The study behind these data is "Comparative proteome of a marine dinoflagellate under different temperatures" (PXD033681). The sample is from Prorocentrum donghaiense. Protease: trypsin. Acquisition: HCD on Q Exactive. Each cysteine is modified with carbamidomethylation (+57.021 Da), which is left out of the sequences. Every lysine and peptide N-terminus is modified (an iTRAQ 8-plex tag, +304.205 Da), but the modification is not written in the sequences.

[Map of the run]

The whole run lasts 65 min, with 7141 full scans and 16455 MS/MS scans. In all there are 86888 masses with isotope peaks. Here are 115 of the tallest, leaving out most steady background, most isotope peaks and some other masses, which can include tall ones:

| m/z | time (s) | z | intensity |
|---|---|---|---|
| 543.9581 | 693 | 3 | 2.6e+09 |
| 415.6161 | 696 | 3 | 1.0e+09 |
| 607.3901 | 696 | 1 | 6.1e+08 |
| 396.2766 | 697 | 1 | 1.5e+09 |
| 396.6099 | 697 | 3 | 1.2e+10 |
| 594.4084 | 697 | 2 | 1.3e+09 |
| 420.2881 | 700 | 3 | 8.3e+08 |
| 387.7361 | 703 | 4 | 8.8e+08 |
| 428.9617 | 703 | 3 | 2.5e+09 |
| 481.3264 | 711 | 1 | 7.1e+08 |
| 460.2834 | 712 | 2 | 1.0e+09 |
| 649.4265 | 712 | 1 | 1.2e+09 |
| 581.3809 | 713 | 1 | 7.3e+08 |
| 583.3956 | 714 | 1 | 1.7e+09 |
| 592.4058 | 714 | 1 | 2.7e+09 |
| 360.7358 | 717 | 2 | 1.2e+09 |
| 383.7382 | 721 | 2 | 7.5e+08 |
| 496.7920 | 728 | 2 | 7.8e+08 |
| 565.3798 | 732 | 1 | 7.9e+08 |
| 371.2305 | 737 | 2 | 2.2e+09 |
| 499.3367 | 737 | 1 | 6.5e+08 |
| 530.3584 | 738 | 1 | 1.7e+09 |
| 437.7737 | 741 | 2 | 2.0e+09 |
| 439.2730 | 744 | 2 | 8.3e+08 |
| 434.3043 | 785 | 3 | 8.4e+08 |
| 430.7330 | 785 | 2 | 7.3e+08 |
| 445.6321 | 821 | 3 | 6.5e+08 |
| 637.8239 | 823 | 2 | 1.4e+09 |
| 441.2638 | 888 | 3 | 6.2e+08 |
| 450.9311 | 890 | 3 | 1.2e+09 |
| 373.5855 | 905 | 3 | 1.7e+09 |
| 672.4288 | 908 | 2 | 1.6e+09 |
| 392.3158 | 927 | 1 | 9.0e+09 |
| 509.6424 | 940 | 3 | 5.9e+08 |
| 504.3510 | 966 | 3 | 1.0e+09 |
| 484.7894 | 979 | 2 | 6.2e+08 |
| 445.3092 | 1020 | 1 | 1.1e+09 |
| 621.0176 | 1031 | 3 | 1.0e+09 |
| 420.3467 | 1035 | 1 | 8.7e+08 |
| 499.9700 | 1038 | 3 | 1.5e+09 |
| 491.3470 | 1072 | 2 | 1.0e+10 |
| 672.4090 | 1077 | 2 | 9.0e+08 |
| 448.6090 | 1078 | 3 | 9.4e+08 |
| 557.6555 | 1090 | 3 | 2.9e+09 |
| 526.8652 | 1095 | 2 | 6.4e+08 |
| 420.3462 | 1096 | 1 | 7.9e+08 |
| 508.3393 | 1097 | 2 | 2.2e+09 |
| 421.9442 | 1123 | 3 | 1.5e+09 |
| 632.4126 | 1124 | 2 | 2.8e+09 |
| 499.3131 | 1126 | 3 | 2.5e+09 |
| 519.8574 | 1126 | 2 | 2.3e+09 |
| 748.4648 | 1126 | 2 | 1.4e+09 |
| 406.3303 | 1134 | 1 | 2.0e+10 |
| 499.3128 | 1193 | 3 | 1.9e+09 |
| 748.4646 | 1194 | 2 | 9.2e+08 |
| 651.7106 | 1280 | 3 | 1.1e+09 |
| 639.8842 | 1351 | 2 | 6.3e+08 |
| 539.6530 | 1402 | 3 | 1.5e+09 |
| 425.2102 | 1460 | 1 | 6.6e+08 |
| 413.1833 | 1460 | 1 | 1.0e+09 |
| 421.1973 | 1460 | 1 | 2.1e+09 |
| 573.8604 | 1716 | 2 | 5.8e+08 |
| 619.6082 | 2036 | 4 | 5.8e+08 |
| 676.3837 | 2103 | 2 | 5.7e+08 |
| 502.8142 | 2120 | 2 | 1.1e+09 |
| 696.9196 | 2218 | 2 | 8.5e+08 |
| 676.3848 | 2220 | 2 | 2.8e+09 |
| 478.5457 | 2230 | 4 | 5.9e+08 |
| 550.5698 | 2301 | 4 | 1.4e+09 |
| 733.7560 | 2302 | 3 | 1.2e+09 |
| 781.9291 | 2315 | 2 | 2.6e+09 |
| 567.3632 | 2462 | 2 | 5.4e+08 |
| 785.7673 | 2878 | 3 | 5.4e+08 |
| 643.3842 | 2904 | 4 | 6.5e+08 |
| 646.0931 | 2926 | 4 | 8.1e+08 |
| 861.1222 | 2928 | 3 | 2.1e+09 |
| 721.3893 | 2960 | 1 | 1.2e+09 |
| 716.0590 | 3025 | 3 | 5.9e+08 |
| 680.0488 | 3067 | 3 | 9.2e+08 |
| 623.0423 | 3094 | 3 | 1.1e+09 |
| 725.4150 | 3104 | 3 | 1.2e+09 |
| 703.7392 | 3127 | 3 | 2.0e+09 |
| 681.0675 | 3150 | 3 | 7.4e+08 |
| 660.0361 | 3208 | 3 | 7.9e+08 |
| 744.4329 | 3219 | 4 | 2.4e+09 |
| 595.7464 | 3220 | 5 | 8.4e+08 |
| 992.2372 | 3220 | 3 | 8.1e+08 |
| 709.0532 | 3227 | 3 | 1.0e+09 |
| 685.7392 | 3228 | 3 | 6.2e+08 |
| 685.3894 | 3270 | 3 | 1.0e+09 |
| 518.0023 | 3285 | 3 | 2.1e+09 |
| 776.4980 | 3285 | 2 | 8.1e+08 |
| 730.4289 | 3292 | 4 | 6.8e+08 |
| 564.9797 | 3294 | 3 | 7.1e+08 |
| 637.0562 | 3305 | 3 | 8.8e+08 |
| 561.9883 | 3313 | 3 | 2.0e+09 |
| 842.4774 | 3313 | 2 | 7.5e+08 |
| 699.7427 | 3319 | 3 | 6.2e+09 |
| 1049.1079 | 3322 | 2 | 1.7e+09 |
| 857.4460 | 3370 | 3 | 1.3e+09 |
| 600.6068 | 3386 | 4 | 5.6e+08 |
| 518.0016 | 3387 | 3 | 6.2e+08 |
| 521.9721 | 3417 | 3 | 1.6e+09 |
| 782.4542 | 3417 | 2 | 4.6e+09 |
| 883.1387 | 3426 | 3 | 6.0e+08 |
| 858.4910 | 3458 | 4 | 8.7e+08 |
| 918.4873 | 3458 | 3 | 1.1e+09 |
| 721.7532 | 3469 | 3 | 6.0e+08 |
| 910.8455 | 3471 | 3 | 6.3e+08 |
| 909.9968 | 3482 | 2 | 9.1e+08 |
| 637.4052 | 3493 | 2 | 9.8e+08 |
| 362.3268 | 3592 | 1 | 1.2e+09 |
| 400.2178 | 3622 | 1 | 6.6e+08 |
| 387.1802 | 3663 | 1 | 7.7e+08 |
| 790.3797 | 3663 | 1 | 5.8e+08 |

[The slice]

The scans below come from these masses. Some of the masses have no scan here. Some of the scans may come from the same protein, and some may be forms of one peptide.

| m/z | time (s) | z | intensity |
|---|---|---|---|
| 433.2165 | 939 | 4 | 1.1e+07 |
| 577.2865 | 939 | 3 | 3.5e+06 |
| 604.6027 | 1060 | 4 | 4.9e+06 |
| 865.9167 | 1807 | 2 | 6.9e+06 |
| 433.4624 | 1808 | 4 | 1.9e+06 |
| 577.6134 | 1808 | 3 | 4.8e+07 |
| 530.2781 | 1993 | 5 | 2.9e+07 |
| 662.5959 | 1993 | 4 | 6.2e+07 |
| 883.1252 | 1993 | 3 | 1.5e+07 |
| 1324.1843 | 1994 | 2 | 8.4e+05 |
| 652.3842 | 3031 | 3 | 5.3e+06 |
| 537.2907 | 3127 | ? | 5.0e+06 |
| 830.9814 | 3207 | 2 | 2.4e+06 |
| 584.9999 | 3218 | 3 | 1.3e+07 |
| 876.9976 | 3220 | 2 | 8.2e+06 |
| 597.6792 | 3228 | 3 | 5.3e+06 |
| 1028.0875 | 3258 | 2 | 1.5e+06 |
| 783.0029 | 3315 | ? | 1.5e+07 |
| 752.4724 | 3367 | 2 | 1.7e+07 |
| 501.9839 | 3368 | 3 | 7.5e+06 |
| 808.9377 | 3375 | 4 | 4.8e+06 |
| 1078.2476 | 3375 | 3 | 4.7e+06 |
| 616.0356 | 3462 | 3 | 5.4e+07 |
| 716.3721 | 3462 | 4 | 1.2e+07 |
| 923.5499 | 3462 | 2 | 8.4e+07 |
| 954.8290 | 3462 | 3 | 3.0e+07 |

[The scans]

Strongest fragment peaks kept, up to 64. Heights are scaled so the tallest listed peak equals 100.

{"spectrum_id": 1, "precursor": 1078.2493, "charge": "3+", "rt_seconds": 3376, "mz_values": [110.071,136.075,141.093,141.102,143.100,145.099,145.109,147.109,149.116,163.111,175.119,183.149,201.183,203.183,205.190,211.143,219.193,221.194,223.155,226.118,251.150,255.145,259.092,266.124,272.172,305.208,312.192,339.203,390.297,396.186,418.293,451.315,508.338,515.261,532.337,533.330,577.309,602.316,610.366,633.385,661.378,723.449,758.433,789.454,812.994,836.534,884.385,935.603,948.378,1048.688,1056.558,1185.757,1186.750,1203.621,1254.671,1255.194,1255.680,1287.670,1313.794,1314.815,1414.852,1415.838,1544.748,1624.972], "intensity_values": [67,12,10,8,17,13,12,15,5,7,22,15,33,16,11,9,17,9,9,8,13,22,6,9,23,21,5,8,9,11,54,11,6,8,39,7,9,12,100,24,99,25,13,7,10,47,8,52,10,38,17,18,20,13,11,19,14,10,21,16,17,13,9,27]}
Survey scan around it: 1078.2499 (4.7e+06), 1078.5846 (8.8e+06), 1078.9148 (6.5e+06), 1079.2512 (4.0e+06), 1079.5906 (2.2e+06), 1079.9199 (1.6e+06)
Peaks accounted for: 175.12 [y1]; 272.17 [y2]; 610.37 [y6]; 723.45 [y7]; 836.53 [y8]; 935.60 [y9]; 1048.69 [y10]; 1185.76 [y11]; 1313.79 [y13]; 1414.85 [y14]; 1624.97 [y16]; 812.99 [y16²⁺]; 255.15 [y2-NH3]; 226.12 [int PAG]; 266.12 [int GAH]; 312.19 [int PLT]; 339.20 [int IPAG]; 577.31 [int PLTGAH]; 110.07 [imm(H)]; 1186.75 [y11 M+1]
Matches:
- VN[+0.9840]EPPVNFM[+15.9949]EEPLTGAHLVLIPAGLPR picked at isotope +1 (uncertain, 45%)
- VNEPPVN[+0.9840]FM[+15.9949]EEPLTGAHLVLIPAGLPR picked at isotope +1 (outside chance, 35%)
From: Photosystem I reaction center subunit III (PCOR1329_LOCUS11048, A0ABN9QH21, Prorocentrum cordatum)

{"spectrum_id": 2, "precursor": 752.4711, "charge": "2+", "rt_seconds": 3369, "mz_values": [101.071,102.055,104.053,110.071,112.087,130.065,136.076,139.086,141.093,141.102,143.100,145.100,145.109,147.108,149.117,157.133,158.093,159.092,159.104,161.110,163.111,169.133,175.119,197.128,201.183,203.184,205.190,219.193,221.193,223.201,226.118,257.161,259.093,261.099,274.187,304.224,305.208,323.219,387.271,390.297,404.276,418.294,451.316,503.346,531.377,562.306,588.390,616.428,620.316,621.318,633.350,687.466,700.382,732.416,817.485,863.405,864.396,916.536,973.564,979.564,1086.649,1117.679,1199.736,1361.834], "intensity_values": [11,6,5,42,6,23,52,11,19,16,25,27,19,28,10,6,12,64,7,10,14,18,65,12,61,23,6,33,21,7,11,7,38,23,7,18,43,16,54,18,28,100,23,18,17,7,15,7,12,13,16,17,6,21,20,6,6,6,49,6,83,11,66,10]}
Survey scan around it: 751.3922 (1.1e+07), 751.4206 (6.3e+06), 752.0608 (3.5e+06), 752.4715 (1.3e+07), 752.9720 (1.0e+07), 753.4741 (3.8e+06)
Peaks accounted for: 175.12 [y1]; 274.19 [y2]; 387.27 [y3]; 817.49 [y7]; 916.54 [y8]; 973.56 [y9]; 1086.65 [y10]; 418.29 [b1]; 531.38 [b2]; 687.47 [b4]; 1117.68 [b8]; 158.09 [y1-NH3]; 257.16 [y2-NH3]; 390.30 [a1]; 112.09 [imm(R-NH3)]
Matches:
- IIGVTTLDIVR (secure, 99%)
From: a variant or close relative of Photosystem I reaction center subunit III (PCOR1329_LOCUS11048, A0ABN9QH21, Prorocentrum cordatum)

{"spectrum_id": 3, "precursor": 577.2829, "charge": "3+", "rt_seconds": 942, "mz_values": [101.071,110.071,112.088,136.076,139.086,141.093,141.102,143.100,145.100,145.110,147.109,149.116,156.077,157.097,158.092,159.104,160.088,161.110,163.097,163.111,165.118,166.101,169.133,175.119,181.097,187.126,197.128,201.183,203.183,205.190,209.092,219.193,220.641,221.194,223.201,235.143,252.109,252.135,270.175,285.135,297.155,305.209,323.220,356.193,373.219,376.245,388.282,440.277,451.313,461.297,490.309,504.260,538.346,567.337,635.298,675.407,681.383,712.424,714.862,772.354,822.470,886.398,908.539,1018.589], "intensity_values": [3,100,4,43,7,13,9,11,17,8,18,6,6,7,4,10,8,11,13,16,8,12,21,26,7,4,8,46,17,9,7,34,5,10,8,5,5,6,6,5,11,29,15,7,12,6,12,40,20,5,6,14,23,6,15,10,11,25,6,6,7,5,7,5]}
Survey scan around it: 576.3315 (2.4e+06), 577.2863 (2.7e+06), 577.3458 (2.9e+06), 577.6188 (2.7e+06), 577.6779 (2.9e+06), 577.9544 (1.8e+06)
Peaks accounted for: 175.12 [y1]; 373.22 [y3]; 504.26 [y4]; 635.30 [y5]; 772.35 [y6]; 886.40 [y7]; 567.34 [b2]; 681.38 [b3]; 158.09 [y1-NH3]; 356.19 [y3-NH3]; 440.28 [a1]; 110.07 [imm(H)]; 112.09 [imm(R-NH3)]; 136.08 [imm(Y)]; 305.21 [tag ion]
Matches:
- YVNYNHMMPTR (secure, 99%)
From: 60S ribosomal protein L27 (PCOR1329_LOCUS39326, A0ABN9TIU4, Prorocentrum cordatum)

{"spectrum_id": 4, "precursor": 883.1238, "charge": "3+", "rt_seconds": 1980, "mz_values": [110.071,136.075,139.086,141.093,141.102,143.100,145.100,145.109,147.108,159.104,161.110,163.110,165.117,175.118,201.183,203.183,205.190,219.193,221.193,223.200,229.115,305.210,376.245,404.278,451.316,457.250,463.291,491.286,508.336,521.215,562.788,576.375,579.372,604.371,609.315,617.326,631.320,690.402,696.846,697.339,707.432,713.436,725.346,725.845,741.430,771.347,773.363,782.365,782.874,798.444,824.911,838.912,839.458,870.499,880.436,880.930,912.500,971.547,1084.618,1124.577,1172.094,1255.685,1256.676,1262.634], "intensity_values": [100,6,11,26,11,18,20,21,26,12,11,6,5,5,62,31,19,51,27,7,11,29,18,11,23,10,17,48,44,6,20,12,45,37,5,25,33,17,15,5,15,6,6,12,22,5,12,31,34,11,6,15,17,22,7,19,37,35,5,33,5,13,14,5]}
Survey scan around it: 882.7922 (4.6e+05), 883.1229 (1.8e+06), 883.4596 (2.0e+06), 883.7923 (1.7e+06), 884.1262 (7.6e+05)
Peaks accounted for: 451.32 [y1]; 508.34 [y2]; 579.37 [y3]; 707.43 [y4]; 870.50 [y5]; 971.55 [y6]; 1084.62 [y7]; 1255.69 [y9]; 491.29 [b1]; 604.37 [b2]; 741.43 [b3]; 798.44 [b4]; 912.50 [b5]; 1124.58 [b7]; 562.79 [b7²⁺]; 631.32 [b8²⁺]; 696.85 [b9²⁺]; 725.35 [b10²⁺]; 782.37 [b11²⁺]; 838.91 [b12²⁺]; 690.40 [y4-NH3]; 773.36 [b11-H2O²⁺]; 880.44 [b13-H2O²⁺]; 880.93 [b13-NH3²⁺]; 463.29 [a1]; 576.38 [a2]; 713.44 [a3]; 110.07 [imm(H)]; 136.08 [imm(Y)]; 305.21 [tag ion]; 782.87 [b11²⁺ M+1]
Matches:
- WLHGNPDHMGNITYQAGK (secure, 99%)
From: Uncharacterized protein (PCOR1329_LOCUS34936, A0ABN9T368, Prorocentrum cordatum)

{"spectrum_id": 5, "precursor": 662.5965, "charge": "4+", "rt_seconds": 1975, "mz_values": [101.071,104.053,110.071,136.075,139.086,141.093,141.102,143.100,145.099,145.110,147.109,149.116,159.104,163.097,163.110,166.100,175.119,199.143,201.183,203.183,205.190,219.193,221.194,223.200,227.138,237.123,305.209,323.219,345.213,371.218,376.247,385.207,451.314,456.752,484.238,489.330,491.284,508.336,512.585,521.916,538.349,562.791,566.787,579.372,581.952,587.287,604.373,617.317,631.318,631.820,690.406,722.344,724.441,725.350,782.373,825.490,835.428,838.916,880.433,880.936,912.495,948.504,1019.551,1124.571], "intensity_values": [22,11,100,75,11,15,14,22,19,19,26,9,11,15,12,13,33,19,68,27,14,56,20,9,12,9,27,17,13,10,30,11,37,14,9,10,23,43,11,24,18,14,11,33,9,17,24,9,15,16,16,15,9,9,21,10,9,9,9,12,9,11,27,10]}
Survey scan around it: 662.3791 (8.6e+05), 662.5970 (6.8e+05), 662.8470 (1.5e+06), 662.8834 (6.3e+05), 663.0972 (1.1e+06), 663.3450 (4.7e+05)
Same neutral mass as scan 4, at another charge and at about the same time. Recurring here: that scan's b7²⁺, b8²⁺, b10²⁺, b11²⁺, b12²⁺, y1, y2 and y3.
Peaks accounted for: 451.31 [y1]; 508.34 [y2]; 579.37 [y3]; 491.28 [b1]; 604.37 [b2]; 371.22 [b3²⁺]; 912.50 [b5]; 456.75 [b5²⁺]; 1124.57 [b7]; 562.79 [b7²⁺]; 631.32 [b8²⁺]; 725.35 [b10²⁺]; 782.37 [b11²⁺]; 521.92 [b11³⁺]; 838.92 [b12²⁺]; 690.41 [y4-NH3]; 880.43 [b13-H2O²⁺]; 101.07 [imm(Q)]; 104.05 [imm(M)]; 110.07 [imm(H)]; 136.08 [imm(Y)]; 305.21 [tag ion]; 631.82 [b8²⁺ M+1]; 880.94 [b13-H2O²⁺ M+1]
Matches:
- WLHGNPDHMGNITYQAGK (secure, 99%)
From: Uncharacterized protein (PCOR1329_LOCUS34936, A0ABN9T368, Prorocentrum cordatum)

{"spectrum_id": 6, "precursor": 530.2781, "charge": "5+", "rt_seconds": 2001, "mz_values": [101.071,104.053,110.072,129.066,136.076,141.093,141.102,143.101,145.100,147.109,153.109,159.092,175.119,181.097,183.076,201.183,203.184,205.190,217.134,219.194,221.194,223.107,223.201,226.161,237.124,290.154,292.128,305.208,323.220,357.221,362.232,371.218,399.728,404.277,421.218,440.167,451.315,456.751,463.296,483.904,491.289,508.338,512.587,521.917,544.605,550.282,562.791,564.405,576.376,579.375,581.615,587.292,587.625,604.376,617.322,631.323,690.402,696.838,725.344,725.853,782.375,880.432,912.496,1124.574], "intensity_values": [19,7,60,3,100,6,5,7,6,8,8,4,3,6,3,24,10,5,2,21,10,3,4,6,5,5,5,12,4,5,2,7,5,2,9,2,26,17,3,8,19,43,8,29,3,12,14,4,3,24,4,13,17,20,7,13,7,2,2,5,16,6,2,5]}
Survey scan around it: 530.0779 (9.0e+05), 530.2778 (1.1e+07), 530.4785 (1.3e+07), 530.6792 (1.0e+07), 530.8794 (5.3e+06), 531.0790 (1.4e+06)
The same neutral mass as scan 5, at another charge and at about the same time. The peaks in common include that scan's b7²⁺, b8²⁺, b10²⁺, b11²⁺, b11³⁺, y1, y2 and y3.
Peaks accounted for: 451.32 [y1]; 226.16 [y1²⁺]; 508.34 [y2]; 579.38 [y3]; 491.29 [b1]; 604.38 [b2]; 371.22 [b3²⁺]; 399.73 [b4²⁺]; 912.50 [b5]; 456.75 [b5²⁺]; 1124.57 [b7]; 562.79 [b7²⁺]; 631.32 [b8²⁺]; 421.22 [b8³⁺]; 696.84 [b9²⁺]; 725.34 [b10²⁺]; 483.90 [b10³⁺]; 782.38 [b11²⁺]; 521.92 [b11³⁺]; 690.40 [y4-NH3]; 880.43 [b13-H2O²⁺]; 463.30 [a1]; 576.38 [a2]; 129.07 [int AG]; 292.13 [int YQ]; 440.17 [int HMGN]; 101.07 [imm(Q)]; 104.05 [imm(M)]; 110.07 [imm(H)]; 136.08 [imm(Y)]; 159.09 [imm(W)]
Matches:
- WLHGNPDHMGNITYQAGK (secure, 99%)
From: Uncharacterized protein (PCOR1329_LOCUS34936, A0ABN9T368, Prorocentrum cordatum)

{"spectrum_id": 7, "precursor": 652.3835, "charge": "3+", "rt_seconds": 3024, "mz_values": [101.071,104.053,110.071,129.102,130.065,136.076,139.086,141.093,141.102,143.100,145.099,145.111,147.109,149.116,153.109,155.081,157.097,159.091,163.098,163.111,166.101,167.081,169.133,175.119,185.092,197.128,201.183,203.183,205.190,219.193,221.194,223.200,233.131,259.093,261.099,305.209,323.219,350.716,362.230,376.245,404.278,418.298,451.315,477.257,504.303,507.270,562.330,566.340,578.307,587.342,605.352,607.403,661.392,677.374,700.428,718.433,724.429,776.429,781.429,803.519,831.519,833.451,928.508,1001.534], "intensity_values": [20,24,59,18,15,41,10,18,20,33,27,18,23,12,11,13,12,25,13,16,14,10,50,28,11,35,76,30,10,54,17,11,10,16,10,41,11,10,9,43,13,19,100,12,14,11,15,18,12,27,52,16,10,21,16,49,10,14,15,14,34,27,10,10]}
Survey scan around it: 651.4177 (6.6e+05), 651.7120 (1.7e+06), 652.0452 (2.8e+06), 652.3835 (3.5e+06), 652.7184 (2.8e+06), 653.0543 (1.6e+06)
Peaks accounted for: 451.32 [y1]; 566.34 [y2]; 781.43 [y4]; 376.25 [b1]; 504.30 [b3]; 605.35 [b4]; 718.43 [b5]; 831.52 [b6]; 677.37 [y3-NH3]; 587.34 [b4-H2O]; 700.43 [b5-H2O]; 803.52 [a6]; 101.07 [imm(Q)]; 305.21 [tag ion]
Matches:
- AGATILPVFSQDK (secure, 99%)
From: Photosystem I reaction center subunit III (PCOR1329_LOCUS11048, A0ABN9QH21, Prorocentrum cordatum)

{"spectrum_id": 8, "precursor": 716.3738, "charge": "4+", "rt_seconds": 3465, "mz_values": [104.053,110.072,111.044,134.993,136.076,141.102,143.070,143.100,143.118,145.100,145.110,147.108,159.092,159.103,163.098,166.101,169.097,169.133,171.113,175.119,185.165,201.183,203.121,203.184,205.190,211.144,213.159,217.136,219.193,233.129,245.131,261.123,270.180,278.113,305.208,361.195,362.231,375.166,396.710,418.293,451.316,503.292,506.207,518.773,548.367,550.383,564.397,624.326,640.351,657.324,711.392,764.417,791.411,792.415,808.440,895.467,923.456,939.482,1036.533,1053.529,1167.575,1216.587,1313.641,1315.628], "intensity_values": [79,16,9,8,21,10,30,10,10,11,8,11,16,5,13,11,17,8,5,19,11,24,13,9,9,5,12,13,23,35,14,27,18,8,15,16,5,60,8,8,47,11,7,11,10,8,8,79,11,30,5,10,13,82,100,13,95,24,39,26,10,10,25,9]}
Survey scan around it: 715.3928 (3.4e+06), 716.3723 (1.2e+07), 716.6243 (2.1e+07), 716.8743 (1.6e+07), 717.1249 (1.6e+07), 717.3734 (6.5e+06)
Peaks accounted for: 175.12 [y1]; 503.29 [y4]; 640.35 [y5]; 711.39 [y6]; 808.44 [y7]; 939.48 [y8]; 1053.53 [y9]; 1216.59 [y10]; 1313.64 [y11]; 657.32 [y11²⁺]; 362.23 [b1]; 624.33 [b3]; 792.42 [b5]; 923.46 [b6]; 1036.53 [b7]; 1167.58 [b8]; 791.41 [y7-NH3]; 764.42 [a5]; 895.47 [a6]; 141.10 [int PA-CO]; 143.12 [int LG-CO]; 169.10 [int PA]; 171.11 [int LG]; 185.17 [int VL-CO]; 211.14 [int LP]; 213.16 [int VL]; 217.14 [int MI-CO]; 233.13 [int PY-CO]; 245.13 [int MI]; 261.12 [int PY]; 270.18 [int VLG]; 278.11 [int YN]; 375.17 [int PYN]; 506.21 [int PYNM]; 104.05 [imm(M)]; 110.07 [imm(H)]; 136.08 [imm(Y)]
Matches:
- GFDPAMIMVLGLPYNMPAHSLQR (secure, 99%)
From: Uncharacterized protein (PCOR1329_LOCUS34936, A0ABN9T368, Prorocentrum cordatum)

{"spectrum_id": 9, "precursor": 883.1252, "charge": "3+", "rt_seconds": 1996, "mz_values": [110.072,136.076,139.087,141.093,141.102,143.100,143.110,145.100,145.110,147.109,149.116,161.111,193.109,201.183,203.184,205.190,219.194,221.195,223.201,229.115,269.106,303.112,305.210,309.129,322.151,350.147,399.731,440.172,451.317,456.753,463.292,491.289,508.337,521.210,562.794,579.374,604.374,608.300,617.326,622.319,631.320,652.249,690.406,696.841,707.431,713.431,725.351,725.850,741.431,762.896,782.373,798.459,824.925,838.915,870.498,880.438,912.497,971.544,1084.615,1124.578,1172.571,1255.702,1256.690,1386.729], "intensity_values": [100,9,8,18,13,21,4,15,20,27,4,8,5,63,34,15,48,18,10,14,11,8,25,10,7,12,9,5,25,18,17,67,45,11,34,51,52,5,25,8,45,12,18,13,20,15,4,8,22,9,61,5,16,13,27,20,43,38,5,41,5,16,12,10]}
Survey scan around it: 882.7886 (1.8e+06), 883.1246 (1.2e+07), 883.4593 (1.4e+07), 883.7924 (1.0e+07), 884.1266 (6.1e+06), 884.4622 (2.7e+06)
The same neutral mass as scan 6, at another charge and at about the same time. Shared peaks include scan 6's b7²⁺, b8²⁺, b9²⁺, b10²⁺, b11²⁺, y1, y2 and y3.
Peaks accounted for: 451.32 [y1]; 508.34 [y2]; 579.37 [y3]; 707.43 [y4]; 870.50 [y5]; 971.54 [y6]; 1084.62 [y7]; 1255.70 [y9]; 1386.73 [y10]; 491.29 [b1]; 604.37 [b2]; 741.43 [b3]; 798.46 [b4]; 399.73 [b4²⁺]; 912.50 [b5]; 456.75 [b5²⁺]; 1124.58 [b7]; 562.79 [b7²⁺]; 631.32 [b8²⁺]; 696.84 [b9²⁺]; 725.35 [b10²⁺]; 782.37 [b11²⁺]; 838.92 [b12²⁺]; 690.41 [y4-NH3]; 622.32 [b8-H2O²⁺]; 880.44 [b13-H2O²⁺]; 463.29 [a1]; 713.43 [a3]; 269.11 [int HM]; 303.11 [int MGN]; 309.13 [int HGN]; 350.15 [int PDH]; 440.17 [int HMGN]; 652.25 [int PDHMGN]; 110.07 [imm(H)]; 136.08 [imm(Y)]; 305.21 [tag ion]
Matches:
- WLHGNPDHMGNITYQAGK (secure, 99%)
From: Uncharacterized protein (PCOR1329_LOCUS34936, A0ABN9T368, Prorocentrum cordatum)

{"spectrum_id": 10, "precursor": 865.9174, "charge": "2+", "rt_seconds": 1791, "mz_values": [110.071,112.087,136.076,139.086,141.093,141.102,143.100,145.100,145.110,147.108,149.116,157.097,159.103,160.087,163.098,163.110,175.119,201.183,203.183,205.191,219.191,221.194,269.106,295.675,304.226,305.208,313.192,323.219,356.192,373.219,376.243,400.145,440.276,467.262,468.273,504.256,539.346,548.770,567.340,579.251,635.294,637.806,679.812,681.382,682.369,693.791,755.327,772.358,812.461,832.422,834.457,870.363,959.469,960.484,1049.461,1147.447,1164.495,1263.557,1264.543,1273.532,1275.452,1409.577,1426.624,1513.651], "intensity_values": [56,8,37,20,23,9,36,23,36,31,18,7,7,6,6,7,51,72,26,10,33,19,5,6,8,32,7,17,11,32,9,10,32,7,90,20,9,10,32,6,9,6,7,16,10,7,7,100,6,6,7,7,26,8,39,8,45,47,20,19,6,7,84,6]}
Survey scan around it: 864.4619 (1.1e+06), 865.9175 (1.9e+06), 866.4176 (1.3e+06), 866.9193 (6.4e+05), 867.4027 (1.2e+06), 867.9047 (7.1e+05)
Compared with scan 3, the neutral mass is about 0.99 Da heavier. Recurring here: that scan's b2, b3, y1, y3, y4, y5 and y6.
Peaks accounted for: 175.12 [y1]; 373.22 [y3]; 504.26 [y4]; 635.29 [y5]; 772.36 [y6]; 1164.50 [y9]; 1263.56 [y10]; 468.27 [b1]; 567.34 [b2]; 681.38 [b3]; 959.47 [b5]; 548.77 [b6²⁺]; 679.81 [b8²⁺]; 356.19 [y3-NH3]; 755.33 [y6-NH3]; 870.36 [y7-NH3]; 1147.45 [y9-NH3]; 440.28 [a1]; 539.35 [a2]; 269.11 [int HM]; 400.15 [int HMM]; 110.07 [imm(H)]; 112.09 [imm(R-NH3)]; 136.08 [imm(Y)]
Matches:
- YVNYN[+0.9840]HMMPTR (favoured, 80%)
- YVN[+0.9840]YNHMMPTR (outside chance, 15%)
From: 60S ribosomal protein L27 (PCOR1329_LOCUS39326, A0ABN9TIU4, Prorocentrum cordatum)

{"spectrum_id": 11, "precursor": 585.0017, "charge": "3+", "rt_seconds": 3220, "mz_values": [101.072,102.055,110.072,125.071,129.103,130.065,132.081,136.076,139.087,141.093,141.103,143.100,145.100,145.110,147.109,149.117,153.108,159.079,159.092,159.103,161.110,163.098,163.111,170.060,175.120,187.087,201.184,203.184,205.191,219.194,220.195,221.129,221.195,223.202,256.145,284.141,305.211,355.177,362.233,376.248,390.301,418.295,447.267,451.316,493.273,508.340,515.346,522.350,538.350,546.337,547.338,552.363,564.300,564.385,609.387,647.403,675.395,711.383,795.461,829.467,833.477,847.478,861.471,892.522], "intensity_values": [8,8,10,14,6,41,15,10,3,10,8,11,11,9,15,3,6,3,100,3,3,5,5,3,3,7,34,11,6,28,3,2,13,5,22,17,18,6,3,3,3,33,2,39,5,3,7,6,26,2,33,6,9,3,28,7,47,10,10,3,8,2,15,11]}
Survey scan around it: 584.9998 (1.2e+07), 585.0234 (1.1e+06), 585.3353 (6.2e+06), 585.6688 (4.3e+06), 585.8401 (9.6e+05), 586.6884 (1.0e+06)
Peaks accounted for: 451.32 [y1]; 538.35 [y2]; 609.39 [y3]; 795.46 [y4]; 892.52 [y5]; 418.30 [b1]; 547.34 [b2]; 675.40 [b3]; 861.47 [b4]; 390.30 [a1]; 647.40 [a3]; 833.48 [a4]; 256.15 [int WP-CO]; 284.14 [int WP]; 355.18 [int PWA]; 101.07 [imm(Q)]; 102.06 [imm(E)]; 159.09 [imm(W)]; 305.21 [tag ion]
Matches:
- LEQWPWASK (secure, 98%)
From: AAA+ ATPase domain-containing protein (PCOR1329_LOCUS18926, A0ABN9RCV9, Prorocentrum cordatum)

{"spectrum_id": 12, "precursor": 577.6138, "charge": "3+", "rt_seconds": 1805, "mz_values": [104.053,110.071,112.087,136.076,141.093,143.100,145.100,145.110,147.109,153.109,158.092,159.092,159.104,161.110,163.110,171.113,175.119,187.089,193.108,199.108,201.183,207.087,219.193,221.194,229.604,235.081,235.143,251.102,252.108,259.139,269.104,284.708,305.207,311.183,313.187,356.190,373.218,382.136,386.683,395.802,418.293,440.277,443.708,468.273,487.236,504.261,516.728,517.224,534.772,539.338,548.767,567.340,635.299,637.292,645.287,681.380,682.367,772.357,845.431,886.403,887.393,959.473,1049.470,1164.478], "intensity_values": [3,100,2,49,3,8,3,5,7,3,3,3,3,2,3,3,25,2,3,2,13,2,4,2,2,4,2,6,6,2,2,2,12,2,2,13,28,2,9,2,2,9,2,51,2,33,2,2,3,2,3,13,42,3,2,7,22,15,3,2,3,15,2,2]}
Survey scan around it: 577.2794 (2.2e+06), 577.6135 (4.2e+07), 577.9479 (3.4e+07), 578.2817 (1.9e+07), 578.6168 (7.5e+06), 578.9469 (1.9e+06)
Against scan 3, the neutral mass is about 0.99 Da heavier. Recurring here: that scan's b2, y1, y3, y4, y5, y6 and y7. Moved by the same mass: that scan's b3 to 682.37.
Peaks accounted for: 175.12 [y1]; 373.22 [y3]; 504.26 [y4]; 635.30 [y5]; 772.36 [y6]; 386.68 [y6²⁺]; 886.40 [y7]; 443.71 [y7²⁺]; 1049.47 [y8]; 1164.48 [y9]; 468.27 [b1]; 567.34 [b2]; 682.37 [b3]; 845.43 [b4]; 959.47 [b5]; 548.77 [b6²⁺]; 158.09 [y1-NH3]; 259.14 [y2-NH3]; 356.19 [y3-NH3]; 487.24 [y4-NH3]; 516.73 [y8-NH3²⁺]; 440.28 [a1]; 171.11 [int PT-CO]; 199.11 [int PT]; 252.11 [int NH]; 269.10 [int HM]; 104.05 [imm(M)]; 110.07 [imm(H)]; 112.09 [imm(R-NH3)]; 136.08 [imm(Y)]
Matches:
- YVN[+0.9840]YNHMMPTR (secure, 98%)
From: 60S ribosomal protein L27 (PCOR1329_LOCUS39326, A0ABN9TIU4, Prorocentrum cordatum)

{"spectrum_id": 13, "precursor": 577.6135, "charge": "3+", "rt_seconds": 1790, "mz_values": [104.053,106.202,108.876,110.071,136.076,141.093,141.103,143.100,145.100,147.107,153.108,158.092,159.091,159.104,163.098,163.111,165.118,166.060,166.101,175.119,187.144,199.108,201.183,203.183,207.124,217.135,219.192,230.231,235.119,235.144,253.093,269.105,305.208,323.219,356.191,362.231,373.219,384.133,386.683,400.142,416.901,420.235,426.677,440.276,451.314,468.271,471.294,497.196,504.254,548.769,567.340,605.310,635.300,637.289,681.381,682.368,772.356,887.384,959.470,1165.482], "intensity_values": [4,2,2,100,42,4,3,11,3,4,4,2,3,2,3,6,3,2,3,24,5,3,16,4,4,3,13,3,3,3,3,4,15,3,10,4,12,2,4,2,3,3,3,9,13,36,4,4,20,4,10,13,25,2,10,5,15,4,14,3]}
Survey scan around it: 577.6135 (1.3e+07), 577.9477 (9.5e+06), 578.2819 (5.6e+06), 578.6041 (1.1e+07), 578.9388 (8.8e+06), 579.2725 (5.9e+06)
The same precursor as scan 12 and at about the same time. A modification may sit on another residue here, which would move the fragments between the two sites. Recurring here: scan 12's b5, b6²⁺, y1, y3, y4, y5, y6 and y6²⁺.
Peaks accounted for: 175.12 [y1]; 373.22 [y3]; 504.25 [y4]; 635.30 [y5]; 772.36 [y6]; 386.68 [y6²⁺]; 887.38 [y7]; 468.27 [b1]; 567.34 [b2]; 681.38 [b3]; 959.47 [b5]; 548.77 [b6²⁺]; 158.09 [y1-NH3]; 356.19 [y3-NH3]; 440.28 [a1]; 199.11 [int PT]; 253.09 [int N[+0.9840]H]; 269.11 [int HM]; 384.13 [int N[+0.9840]HM]; 400.14 [int HMM]; 497.20 [int HMMP]; 104.05 [imm(M)]; 110.07 [imm(H)]; 136.08 [imm(Y)]
Matches:
- YVNYN[+0.9840]HMMPTR (probable, 95%)
From: 60S ribosomal protein L27 (PCOR1329_LOCUS39326, A0ABN9TIU4, Prorocentrum cordatum)

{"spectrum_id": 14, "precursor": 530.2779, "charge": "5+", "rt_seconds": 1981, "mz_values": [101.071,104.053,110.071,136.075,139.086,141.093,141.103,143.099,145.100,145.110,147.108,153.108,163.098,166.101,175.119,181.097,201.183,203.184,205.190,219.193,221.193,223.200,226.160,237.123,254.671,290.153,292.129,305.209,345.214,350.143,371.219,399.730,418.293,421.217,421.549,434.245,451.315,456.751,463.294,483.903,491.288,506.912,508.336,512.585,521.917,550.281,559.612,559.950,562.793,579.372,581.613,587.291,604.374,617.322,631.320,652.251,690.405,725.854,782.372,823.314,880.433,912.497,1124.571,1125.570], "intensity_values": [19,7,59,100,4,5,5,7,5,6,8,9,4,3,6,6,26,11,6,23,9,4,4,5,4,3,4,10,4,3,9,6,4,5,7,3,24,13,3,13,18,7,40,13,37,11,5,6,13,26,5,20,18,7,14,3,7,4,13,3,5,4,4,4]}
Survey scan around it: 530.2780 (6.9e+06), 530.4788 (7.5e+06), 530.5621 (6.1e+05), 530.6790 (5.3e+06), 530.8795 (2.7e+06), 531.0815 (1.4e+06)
The same neutral mass as scan 9, at another charge and at about the same time. Recurring here: that scan's b5²⁺, b7, b7²⁺, b8²⁺, b11²⁺, y1, y2 and y3.
Peaks accounted for: 451.32 [y1]; 226.16 [y1²⁺]; 508.34 [y2]; 254.67 [y2²⁺]; 579.37 [y3]; 491.29 [b1]; 604.37 [b2]; 371.22 [b3²⁺]; 399.73 [b4²⁺]; 912.50 [b5]; 456.75 [b5²⁺]; 1124.57 [b7]; 562.79 [b7²⁺]; 631.32 [b8²⁺]; 421.22 [b8³⁺]; 483.90 [b10³⁺]; 782.37 [b11²⁺]; 521.92 [b11³⁺]; 559.61 [b12³⁺]; 690.41 [y4-NH3]; 880.43 [b13-H2O²⁺]; 463.29 [a1]; 292.13 [int YQ]; 350.14 [int PDH]; 652.25 [int PDHMGN]; 101.07 [imm(Q)]; 104.05 [imm(M)]; 110.07 [imm(H)]; 136.08 [imm(Y)]; 305.21 [tag ion]; 421.55 [b8³⁺ M+1]; 559.95 [b12³⁺ M+1]; 1125.57 [b7 M+1]
Matches:
- WLHGNPDHMGNITYQAGK (secure, 99%)
From: Uncharacterized protein (PCOR1329_LOCUS34936, A0ABN9T368, Prorocentrum cordatum)

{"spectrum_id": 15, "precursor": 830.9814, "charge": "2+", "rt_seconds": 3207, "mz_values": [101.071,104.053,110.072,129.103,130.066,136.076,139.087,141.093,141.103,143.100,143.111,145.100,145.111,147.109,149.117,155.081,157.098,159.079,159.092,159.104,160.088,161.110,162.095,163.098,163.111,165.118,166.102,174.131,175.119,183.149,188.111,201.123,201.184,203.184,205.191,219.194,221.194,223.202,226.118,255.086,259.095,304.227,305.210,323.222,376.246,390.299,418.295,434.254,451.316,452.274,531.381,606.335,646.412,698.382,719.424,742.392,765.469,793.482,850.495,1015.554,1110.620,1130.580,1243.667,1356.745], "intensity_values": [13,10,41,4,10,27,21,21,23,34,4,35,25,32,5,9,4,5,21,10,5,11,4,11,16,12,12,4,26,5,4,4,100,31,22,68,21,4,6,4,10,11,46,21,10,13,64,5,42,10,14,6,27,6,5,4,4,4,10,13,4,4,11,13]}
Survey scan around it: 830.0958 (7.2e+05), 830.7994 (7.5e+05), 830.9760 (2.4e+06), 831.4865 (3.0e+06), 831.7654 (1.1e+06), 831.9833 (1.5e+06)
Peaks accounted for: 451.32 [y1]; 698.38 [y3]; 1015.55 [y6]; 1130.58 [y7]; 1243.67 [y8]; 418.30 [b1]; 531.38 [b2]; 646.41 [b3]; 793.48 [b4]; 850.50 [b5]; 390.30 [a1]; 305.21 [tag ion]
Matches:
- IIDFGLSCK (probable, 90%)
From: Calmodulin (PCOR1329_LOCUS17204, A0ABN9R383, Prorocentrum cordatum)

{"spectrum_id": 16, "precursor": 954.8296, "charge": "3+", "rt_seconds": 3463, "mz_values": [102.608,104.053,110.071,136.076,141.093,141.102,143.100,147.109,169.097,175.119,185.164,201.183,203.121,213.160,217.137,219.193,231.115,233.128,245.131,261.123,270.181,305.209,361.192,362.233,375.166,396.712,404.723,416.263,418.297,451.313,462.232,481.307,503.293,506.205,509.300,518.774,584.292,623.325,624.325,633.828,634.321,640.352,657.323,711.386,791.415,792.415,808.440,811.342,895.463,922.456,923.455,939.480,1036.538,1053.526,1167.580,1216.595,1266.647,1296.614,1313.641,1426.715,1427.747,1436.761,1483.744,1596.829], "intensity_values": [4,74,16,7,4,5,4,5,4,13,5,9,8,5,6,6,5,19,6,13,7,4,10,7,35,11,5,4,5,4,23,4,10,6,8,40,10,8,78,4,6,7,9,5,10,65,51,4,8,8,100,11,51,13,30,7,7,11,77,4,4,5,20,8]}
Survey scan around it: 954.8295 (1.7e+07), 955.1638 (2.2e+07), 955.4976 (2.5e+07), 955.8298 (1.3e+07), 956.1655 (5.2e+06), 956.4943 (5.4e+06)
The same neutral mass as scan 8, at another charge and at about the same time. Recurring here: scan 8's y5, y6, y7, y8, y9, y10, y11 and y11²⁺.
Peaks accounted for: 175.12 [y1]; 416.26 [y3]; 503.29 [y4]; 640.35 [y5]; 711.39 [y6]; 808.44 [y7]; 404.72 [y7²⁺]; 939.48 [y8]; 1053.53 [y9]; 1216.60 [y10]; 1313.64 [y11]; 657.32 [y11²⁺]; 1426.72 [y12]; 1483.74 [y13]; 1596.83 [y14]; 362.23 [b1]; 509.30 [b2]; 624.33 [b3]; 792.42 [b5]; 923.46 [b6]; 1036.54 [b7]; 1167.58 [b8]; 1266.65 [b9]; 1436.76 [b11]; 623.33 [y5-NH3]; 791.42 [y7-NH3]; 922.46 [y8-NH3]; 1296.61 [y11-NH3]; 481.31 [a2]; 895.46 [a6]; 141.10 [int PA-CO]; 169.10 [int PA]; 185.16 [int VL-CO]; 203.12 [int MV-CO]; 213.16 [int VL]; 217.14 [int MI-CO]; 231.12 [int MV]; 233.13 [int PY-CO]; 245.13 [int MI]; 261.12 [int PY]; 270.18 [int VLG]; 375.17 [int PYN]; 506.21 [int PYNM]; 104.05 [imm(M)]; 110.07 [imm(H)]; 136.08 [imm(Y)]
Matches:
- GFDPAMIMVLGLPYNMPAHSLQR (secure, 99%)
From: Uncharacterized protein (PCOR1329_LOCUS34936, A0ABN9T368, Prorocentrum cordatum)

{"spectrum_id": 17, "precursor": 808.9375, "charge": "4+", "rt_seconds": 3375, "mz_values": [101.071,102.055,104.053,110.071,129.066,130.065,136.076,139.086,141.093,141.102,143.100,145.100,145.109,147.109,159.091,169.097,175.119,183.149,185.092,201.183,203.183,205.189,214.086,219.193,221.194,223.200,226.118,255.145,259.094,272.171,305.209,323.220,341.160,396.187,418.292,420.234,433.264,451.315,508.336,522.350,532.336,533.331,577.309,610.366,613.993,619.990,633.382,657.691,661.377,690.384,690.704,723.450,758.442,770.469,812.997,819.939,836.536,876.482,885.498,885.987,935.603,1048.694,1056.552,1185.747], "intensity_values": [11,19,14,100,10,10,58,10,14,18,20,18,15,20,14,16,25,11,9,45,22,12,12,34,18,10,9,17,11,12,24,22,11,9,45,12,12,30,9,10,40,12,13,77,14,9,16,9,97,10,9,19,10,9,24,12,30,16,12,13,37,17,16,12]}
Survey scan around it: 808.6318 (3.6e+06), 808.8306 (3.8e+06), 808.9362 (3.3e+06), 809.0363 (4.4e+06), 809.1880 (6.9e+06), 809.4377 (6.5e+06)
Peaks accounted for: 175.12 [y1]; 272.17 [y2]; 610.37 [y6]; 723.45 [y7]; 836.54 [y8]; 935.60 [y9]; 1048.69 [y10]; 1185.75 [y11]; 813.00 [y16²⁺]; 255.15 [y2-NH3]; 226.12 [int PAG]; 577.31 [int PLTGAH]; 102.06 [imm(E)]; 104.05 [imm(M)]; 110.07 [imm(H)]
Matches:
- VN[+0.9840]EPPVNFM[+15.9949]EEPLTGAHLVLIPAGLPR picked at isotope +1 (uncertain, 45%)
- VNEPPVN[+0.9840]FM[+15.9949]EEPLTGAHLVLIPAGLPR picked at isotope +1 (uncertain, 40%)
From: Photosystem I reaction center subunit III (PCOR1329_LOCUS11048, A0ABN9QH21, Prorocentrum cordatum)

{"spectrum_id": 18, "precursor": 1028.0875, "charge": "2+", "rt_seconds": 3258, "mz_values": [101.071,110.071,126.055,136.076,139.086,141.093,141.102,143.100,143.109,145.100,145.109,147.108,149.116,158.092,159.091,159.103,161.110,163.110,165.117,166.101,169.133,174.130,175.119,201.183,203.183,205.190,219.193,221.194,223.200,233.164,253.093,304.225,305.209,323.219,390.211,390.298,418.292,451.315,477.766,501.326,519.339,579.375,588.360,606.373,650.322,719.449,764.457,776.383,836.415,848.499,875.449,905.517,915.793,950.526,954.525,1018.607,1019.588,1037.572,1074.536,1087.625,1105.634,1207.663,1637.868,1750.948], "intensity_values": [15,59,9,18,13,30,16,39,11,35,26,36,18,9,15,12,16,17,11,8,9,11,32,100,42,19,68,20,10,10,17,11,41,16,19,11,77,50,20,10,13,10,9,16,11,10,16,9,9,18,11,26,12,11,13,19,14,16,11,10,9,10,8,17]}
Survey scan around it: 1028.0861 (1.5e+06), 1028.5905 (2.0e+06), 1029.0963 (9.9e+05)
Peaks accounted for: 451.32 [y1]; 579.38 [y2]; 764.46 [y4]; 950.53 [y5]; 1037.57 [y6]; 1207.66 [y8]; 1637.87 [y12]; 418.29 [b1]; 519.34 [b2]; 606.37 [b3]; 719.45 [b4]; 848.50 [b5]; 905.52 [b6]; 1018.61 [b7]; 1105.63 [b8]; 501.33 [b2-H2O]; 588.36 [b3-H2O]; 1087.63 [b8-H2O]; 390.30 [a1]; 101.07 [imm(Q)]; 159.09 [imm(W)]; 305.21 [tag ion]
Matches:
- LTSLEGISWGQQK (secure, 99%)
From: Uncharacterized protein (PCOR1329_LOCUS56822, A0ABN9VFL5, Prorocentrum cordatum)

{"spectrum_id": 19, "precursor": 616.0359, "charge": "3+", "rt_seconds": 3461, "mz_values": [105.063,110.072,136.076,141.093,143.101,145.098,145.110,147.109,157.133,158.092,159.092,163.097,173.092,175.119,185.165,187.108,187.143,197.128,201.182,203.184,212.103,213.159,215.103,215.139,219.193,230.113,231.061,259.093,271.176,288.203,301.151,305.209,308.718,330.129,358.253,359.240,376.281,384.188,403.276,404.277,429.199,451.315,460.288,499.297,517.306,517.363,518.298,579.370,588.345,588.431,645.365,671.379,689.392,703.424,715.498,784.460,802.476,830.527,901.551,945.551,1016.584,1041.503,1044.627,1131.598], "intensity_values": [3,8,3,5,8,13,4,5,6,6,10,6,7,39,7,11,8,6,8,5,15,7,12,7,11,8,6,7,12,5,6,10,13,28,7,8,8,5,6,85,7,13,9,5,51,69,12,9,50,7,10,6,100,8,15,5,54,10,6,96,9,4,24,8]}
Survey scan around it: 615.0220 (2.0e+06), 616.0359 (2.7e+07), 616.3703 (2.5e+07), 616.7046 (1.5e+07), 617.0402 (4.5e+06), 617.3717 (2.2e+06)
Peaks accounted for: 175.12 [y1]; 288.20 [y2]; 359.24 [y3]; 460.29 [y4]; 517.31 [y5]; 588.35 [y6]; 689.39 [y7]; 802.48 [y8]; 901.55 [y9]; 1016.58 [y10]; 1131.60 [y11]; 404.28 [b1]; 517.36 [b2]; 715.50 [b4]; 830.53 [b5]; 945.55 [b6]; 1044.63 [b7]; 158.09 [y1-NH3]; 271.18 [y2-NH3]; 499.30 [y5-H2O]; 671.38 [y7-H2O]; 784.46 [y8-H2O]; 376.28 [a1]; 588.43 [a3]; 145.10 [int TA-CO]; 173.09 [int TA]; 185.17 [int LV-CO]; 187.11 [int VD-CO]; 187.14 [int IT-CO]; 197.13 [int IT-H2O]; 212.10 [int TAG-H2O]; 213.16 [int LV]; 215.10 [int VD]; 215.14 [int IT]; 230.11 [int TAG]; 231.06 [int DD]; 301.15 [int AGTA]; 330.13 [int VDD]; 429.20 [int VVDD]
Matches:
- VLVVDDVITAGTAIR (secure, 99%)
From: orotate phosphoribosyltransferase (PCOR1329_LOCUS62248, A0ABN9VXX6, Prorocentrum cordatum)

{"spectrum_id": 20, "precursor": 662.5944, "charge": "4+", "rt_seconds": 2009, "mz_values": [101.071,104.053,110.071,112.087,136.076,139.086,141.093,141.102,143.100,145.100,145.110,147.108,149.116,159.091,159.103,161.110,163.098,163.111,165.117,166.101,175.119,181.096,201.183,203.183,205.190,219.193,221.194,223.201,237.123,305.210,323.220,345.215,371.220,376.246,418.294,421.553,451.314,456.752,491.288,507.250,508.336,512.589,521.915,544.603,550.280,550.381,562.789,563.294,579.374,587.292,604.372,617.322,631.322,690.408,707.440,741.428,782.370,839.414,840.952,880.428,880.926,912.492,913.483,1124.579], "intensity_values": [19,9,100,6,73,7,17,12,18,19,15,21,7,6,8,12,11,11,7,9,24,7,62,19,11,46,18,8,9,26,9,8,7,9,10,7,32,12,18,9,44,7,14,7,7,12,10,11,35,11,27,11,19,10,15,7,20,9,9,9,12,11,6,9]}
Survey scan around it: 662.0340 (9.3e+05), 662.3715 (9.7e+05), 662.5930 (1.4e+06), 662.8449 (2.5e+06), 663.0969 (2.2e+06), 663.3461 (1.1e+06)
The same neutral mass as scan 4, in a different charge state and at about the same time. The peaks in common include scan 4's b7, b7²⁺, b8²⁺, b11²⁺, y1, y2, y3 and y4.
Peaks accounted for: 451.31 [y1]; 508.34 [y2]; 579.37 [y3]; 707.44 [y4]; 491.29 [b1]; 604.37 [b2]; 741.43 [b3]; 371.22 [b3²⁺]; 912.49 [b5]; 456.75 [b5²⁺]; 1124.58 [b7]; 562.79 [b7²⁺]; 631.32 [b8²⁺]; 782.37 [b11²⁺]; 521.92 [b11³⁺]; 690.41 [y4-NH3]; 880.43 [b13-H2O²⁺]; 880.93 [b13-NH3²⁺]; 101.07 [imm(Q)]; 104.05 [imm(M)]; 110.07 [imm(H)]; 136.08 [imm(Y)]; 159.09 [imm(W)]; 305.21 [tag ion]; 563.29 [b7²⁺ M+1]
Matches:
- WLHGNPDHMGNITYQAGK (secure, 99%)
From: Uncharacterized protein (PCOR1329_LOCUS34936, A0ABN9T368, Prorocentrum cordatum)

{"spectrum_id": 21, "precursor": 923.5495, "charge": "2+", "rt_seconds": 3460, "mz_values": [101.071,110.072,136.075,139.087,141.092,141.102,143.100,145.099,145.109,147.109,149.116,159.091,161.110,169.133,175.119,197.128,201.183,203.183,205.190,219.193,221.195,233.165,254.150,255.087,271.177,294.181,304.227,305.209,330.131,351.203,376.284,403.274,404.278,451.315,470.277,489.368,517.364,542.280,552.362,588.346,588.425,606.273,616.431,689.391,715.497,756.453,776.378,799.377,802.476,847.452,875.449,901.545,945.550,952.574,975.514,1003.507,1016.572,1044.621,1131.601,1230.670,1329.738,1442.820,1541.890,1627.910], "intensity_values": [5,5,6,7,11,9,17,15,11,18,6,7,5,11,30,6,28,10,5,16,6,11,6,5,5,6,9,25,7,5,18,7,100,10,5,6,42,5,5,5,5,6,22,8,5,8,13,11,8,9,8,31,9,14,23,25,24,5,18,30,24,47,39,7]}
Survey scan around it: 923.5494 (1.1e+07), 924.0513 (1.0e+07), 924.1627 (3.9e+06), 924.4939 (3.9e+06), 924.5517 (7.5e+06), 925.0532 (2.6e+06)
The same neutral mass as scan 19, at another charge and at about the same time. Recurring here: that scan's b7, y1, y6, y7, y8, y9, y10 and y11.
Peaks accounted for: 175.12 [y1]; 588.35 [y6]; 689.39 [y7]; 802.48 [y8]; 901.55 [y9]; 1016.57 [y10]; 1131.60 [y11]; 1230.67 [y12]; 1329.74 [y13]; 1442.82 [y14]; 404.28 [b1]; 517.36 [b2]; 616.43 [b3]; 715.50 [b4]; 945.55 [b6]; 1044.62 [b7]; 271.18 [y2-NH3]; 376.28 [a1]; 489.37 [a2]; 330.13 [int VDD]
Matches:
- VLVVDDVITAGTAIR (secure, 99%)
From: orotate phosphoribosyltransferase (PCOR1329_LOCUS62248, A0ABN9VXX6, Prorocentrum cordatum)

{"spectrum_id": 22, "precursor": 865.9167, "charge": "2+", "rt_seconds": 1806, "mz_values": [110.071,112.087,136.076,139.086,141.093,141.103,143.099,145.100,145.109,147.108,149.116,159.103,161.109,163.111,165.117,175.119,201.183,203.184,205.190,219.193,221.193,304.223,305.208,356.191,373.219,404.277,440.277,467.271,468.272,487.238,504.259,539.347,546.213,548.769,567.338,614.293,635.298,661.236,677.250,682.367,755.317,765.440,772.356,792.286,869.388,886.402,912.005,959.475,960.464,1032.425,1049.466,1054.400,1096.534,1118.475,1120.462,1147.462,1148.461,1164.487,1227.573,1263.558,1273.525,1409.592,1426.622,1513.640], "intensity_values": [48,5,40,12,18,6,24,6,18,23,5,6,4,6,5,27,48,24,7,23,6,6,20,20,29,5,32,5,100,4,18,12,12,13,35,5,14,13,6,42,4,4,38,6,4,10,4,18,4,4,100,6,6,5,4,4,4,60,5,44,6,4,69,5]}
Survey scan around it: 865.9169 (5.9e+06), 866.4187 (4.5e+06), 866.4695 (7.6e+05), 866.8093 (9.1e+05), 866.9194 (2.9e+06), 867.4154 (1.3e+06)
The same neutral mass as scan 13, in a different charge state and at about the same time. A modification may sit on another residue here, which would move the fragments between the two sites. Recurring here: that scan's b2, b5, b6²⁺, y1, y3, y4, y5 and y6.
Peaks accounted for: 175.12 [y1]; 373.22 [y3]; 504.26 [y4]; 635.30 [y5]; 772.36 [y6]; 886.40 [y7]; 1049.47 [y8]; 1164.49 [y9]; 1263.56 [y10]; 468.27 [b1]; 567.34 [b2]; 682.37 [b3]; 959.48 [b5]; 1096.53 [b6]; 548.77 [b6²⁺]; 1227.57 [b7]; 614.29 [b7²⁺]; 356.19 [y3-NH3]; 1032.43 [y8-NH3]; 1147.46 [y9-NH3]; 440.28 [a1]; 539.35 [a2]; 546.21 [int YNHM]; 110.07 [imm(H)]; 112.09 [imm(R-NH3)]; 136.08 [imm(Y)]; 1148.46 [y9-NH3 M+1]
Matches:
- YVN[+0.9840]YNHMMPTR (secure, 99%)
From: 60S ribosomal protein L27 (PCOR1329_LOCUS39326, A0ABN9TIU4, Prorocentrum cordatum)

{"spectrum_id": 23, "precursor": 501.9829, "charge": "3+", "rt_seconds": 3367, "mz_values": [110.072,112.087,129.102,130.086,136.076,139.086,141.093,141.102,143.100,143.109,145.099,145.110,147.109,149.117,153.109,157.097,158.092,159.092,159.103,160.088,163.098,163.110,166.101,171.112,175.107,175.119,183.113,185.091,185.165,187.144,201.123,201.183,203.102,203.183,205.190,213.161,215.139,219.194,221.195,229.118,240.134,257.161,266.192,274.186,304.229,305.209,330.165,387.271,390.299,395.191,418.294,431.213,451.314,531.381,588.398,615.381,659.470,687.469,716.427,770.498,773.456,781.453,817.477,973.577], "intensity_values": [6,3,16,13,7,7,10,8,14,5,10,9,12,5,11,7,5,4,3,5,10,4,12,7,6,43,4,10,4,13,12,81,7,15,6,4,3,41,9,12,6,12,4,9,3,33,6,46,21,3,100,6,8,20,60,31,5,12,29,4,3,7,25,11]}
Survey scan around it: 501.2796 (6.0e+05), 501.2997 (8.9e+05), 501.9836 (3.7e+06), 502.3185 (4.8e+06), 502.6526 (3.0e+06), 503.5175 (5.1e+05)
Same neutral mass as scan 2, at another charge and at about the same time. Shared peaks include that scan's b1, b2, b4, y1, y2, y3, y7 and y9.
Peaks accounted for: 175.12 [y1]; 274.19 [y2]; 387.27 [y3]; 615.38 [y5]; 716.43 [y6]; 817.48 [y7]; 973.58 [y9]; 418.29 [b1]; 531.38 [b2]; 588.40 [b3]; 687.47 [b4]; 158.09 [y1-NH3]; 257.16 [y2-NH3]; 770.50 [b5-H2O]; 390.30 [a1]; 659.47 [a4]; 129.10 [int GV-CO]; 157.10 [int GV]; 171.11 [int IG]; 175.11 [int TT-CO]; 183.11 [int VT-H2O]; 185.09 [int TT-H2O]; 185.17 [int IV-CO]; 187.14 [int TL-CO]; 201.12 [int VT]; 203.10 [int TT]; 213.16 [int IV]; 215.14 [int TL]; 229.12 [int LD]; 330.17 [int TLD]; 431.21 [int TTLD]; 112.09 [imm(R-NH3)]
Matches:
- IIGVTTLDIVR (secure, 99%)
From: a variant or close relative of Photosystem I reaction center subunit III (PCOR1329_LOCUS11048, A0ABN9QH21, Prorocentrum cordatum)

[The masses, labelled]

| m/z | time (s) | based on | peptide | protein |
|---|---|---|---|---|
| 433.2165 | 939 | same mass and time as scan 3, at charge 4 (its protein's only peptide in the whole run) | YVNYNHMMPTR | 60S ribosomal protein L27 (A0ABN9TIU4) (rests on one peptide) |
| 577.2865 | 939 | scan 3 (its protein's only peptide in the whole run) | YVNYNHMMPTR | 60S ribosomal protein L27 (A0ABN9TIU4) (rests on one peptide) |
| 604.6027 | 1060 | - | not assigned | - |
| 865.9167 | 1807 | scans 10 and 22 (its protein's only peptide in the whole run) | YVN[+0.9840]YNHMMPTR | 60S ribosomal protein L27 (A0ABN9TIU4) (rests on one peptide) |
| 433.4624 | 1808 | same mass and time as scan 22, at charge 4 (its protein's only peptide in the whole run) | YVN[+0.9840]YNHMMPTR | 60S ribosomal protein L27 (A0ABN9TIU4) (rests on one peptide) |
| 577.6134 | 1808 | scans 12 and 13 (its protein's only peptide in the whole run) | YVN[+0.9840]YNHMMPTR | 60S ribosomal protein L27 (A0ABN9TIU4) (rests on one peptide) |
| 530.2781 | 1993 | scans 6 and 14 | WLHGNPDHMGNITYQAGK | Uncharacterized protein (A0ABN9T368) |
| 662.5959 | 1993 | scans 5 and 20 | WLHGNPDHMGNITYQAGK | Uncharacterized protein (A0ABN9T368) |
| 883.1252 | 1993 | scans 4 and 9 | WLHGNPDHMGNITYQAGK | Uncharacterized protein (A0ABN9T368) |
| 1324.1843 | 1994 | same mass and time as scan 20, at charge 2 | WLHGNPDHMGNITYQAGK | Uncharacterized protein (A0ABN9T368) |
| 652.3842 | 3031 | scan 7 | AGATILPVFSQDK | Photosystem I reaction center subunit III (A0ABN9QH21) |
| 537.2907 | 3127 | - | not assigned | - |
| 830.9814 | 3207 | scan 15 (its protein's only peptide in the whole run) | IIDFGLSCK | Calmodulin (A0ABN9R383) (rests on one peptide) |
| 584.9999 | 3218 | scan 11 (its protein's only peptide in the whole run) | LEQWPWASK | AAA+ ATPase domain-containing protein (A0ABN9RCV9) (rests on one peptide) |
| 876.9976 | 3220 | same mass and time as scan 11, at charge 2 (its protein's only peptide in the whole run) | LEQWPWASK | AAA+ ATPase domain-containing protein (A0ABN9RCV9) (rests on one peptide) |
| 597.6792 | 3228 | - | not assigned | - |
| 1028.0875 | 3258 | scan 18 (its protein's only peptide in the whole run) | LTSLEGISWGQQK | Uncharacterized protein (A0ABN9VFL5) (rests on one peptide) |
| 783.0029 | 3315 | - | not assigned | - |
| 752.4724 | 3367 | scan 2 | IIGVTTLDIVR | a variant or close relative of Photosystem I reaction center subunit III (A0ABN9QH21) |
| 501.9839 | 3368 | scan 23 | IIGVTTLDIVR | a variant or close relative of Photosystem I reaction center subunit III (A0ABN9QH21) |
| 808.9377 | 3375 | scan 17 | VN[+0.9840]EPPVNFM[+15.9949]EEPLTGAHLVLIPAGLPR picked at isotope +1 (uncertain) | Photosystem I reaction center subunit III (A0ABN9QH21) |
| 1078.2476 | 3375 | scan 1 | VN[+0.9840]EPPVNFM[+15.9949]EEPLTGAHLVLIPAGLPR picked at isotope +1 (uncertain) | Photosystem I reaction center subunit III (A0ABN9QH21) |
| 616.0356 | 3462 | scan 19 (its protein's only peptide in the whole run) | VLVVDDVITAGTAIR | orotate phosphoribosyltransferase (A0ABN9VXX6) (rests on one peptide) |
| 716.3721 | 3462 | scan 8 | GFDPAMIMVLGLPYNMPAHSLQR | Uncharacterized protein (A0ABN9T368) |
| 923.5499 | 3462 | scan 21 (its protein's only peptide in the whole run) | VLVVDDVITAGTAIR | orotate phosphoribosyltransferase (A0ABN9VXX6) (rests on one peptide) |
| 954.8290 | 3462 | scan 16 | GFDPAMIMVLGLPYNMPAHSLQR | Uncharacterized protein (A0ABN9T368) |

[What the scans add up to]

- Scans 1, 2, 7, 17 and 23: 3 peptides of Photosystem I reaction center subunit III (PCOR1329_LOCUS11048, A0ABN9QH21, Prorocentrum cordatum) or of its close relatives.
- Scans 4, 5, 6, 8, 9, 14, 16 and 20: 2 peptides of Uncharacterized protein (PCOR1329_LOCUS34936, A0ABN9T368, Prorocentrum cordatum). These scans cover residues 174-191 and 429-451 of its 802 residues.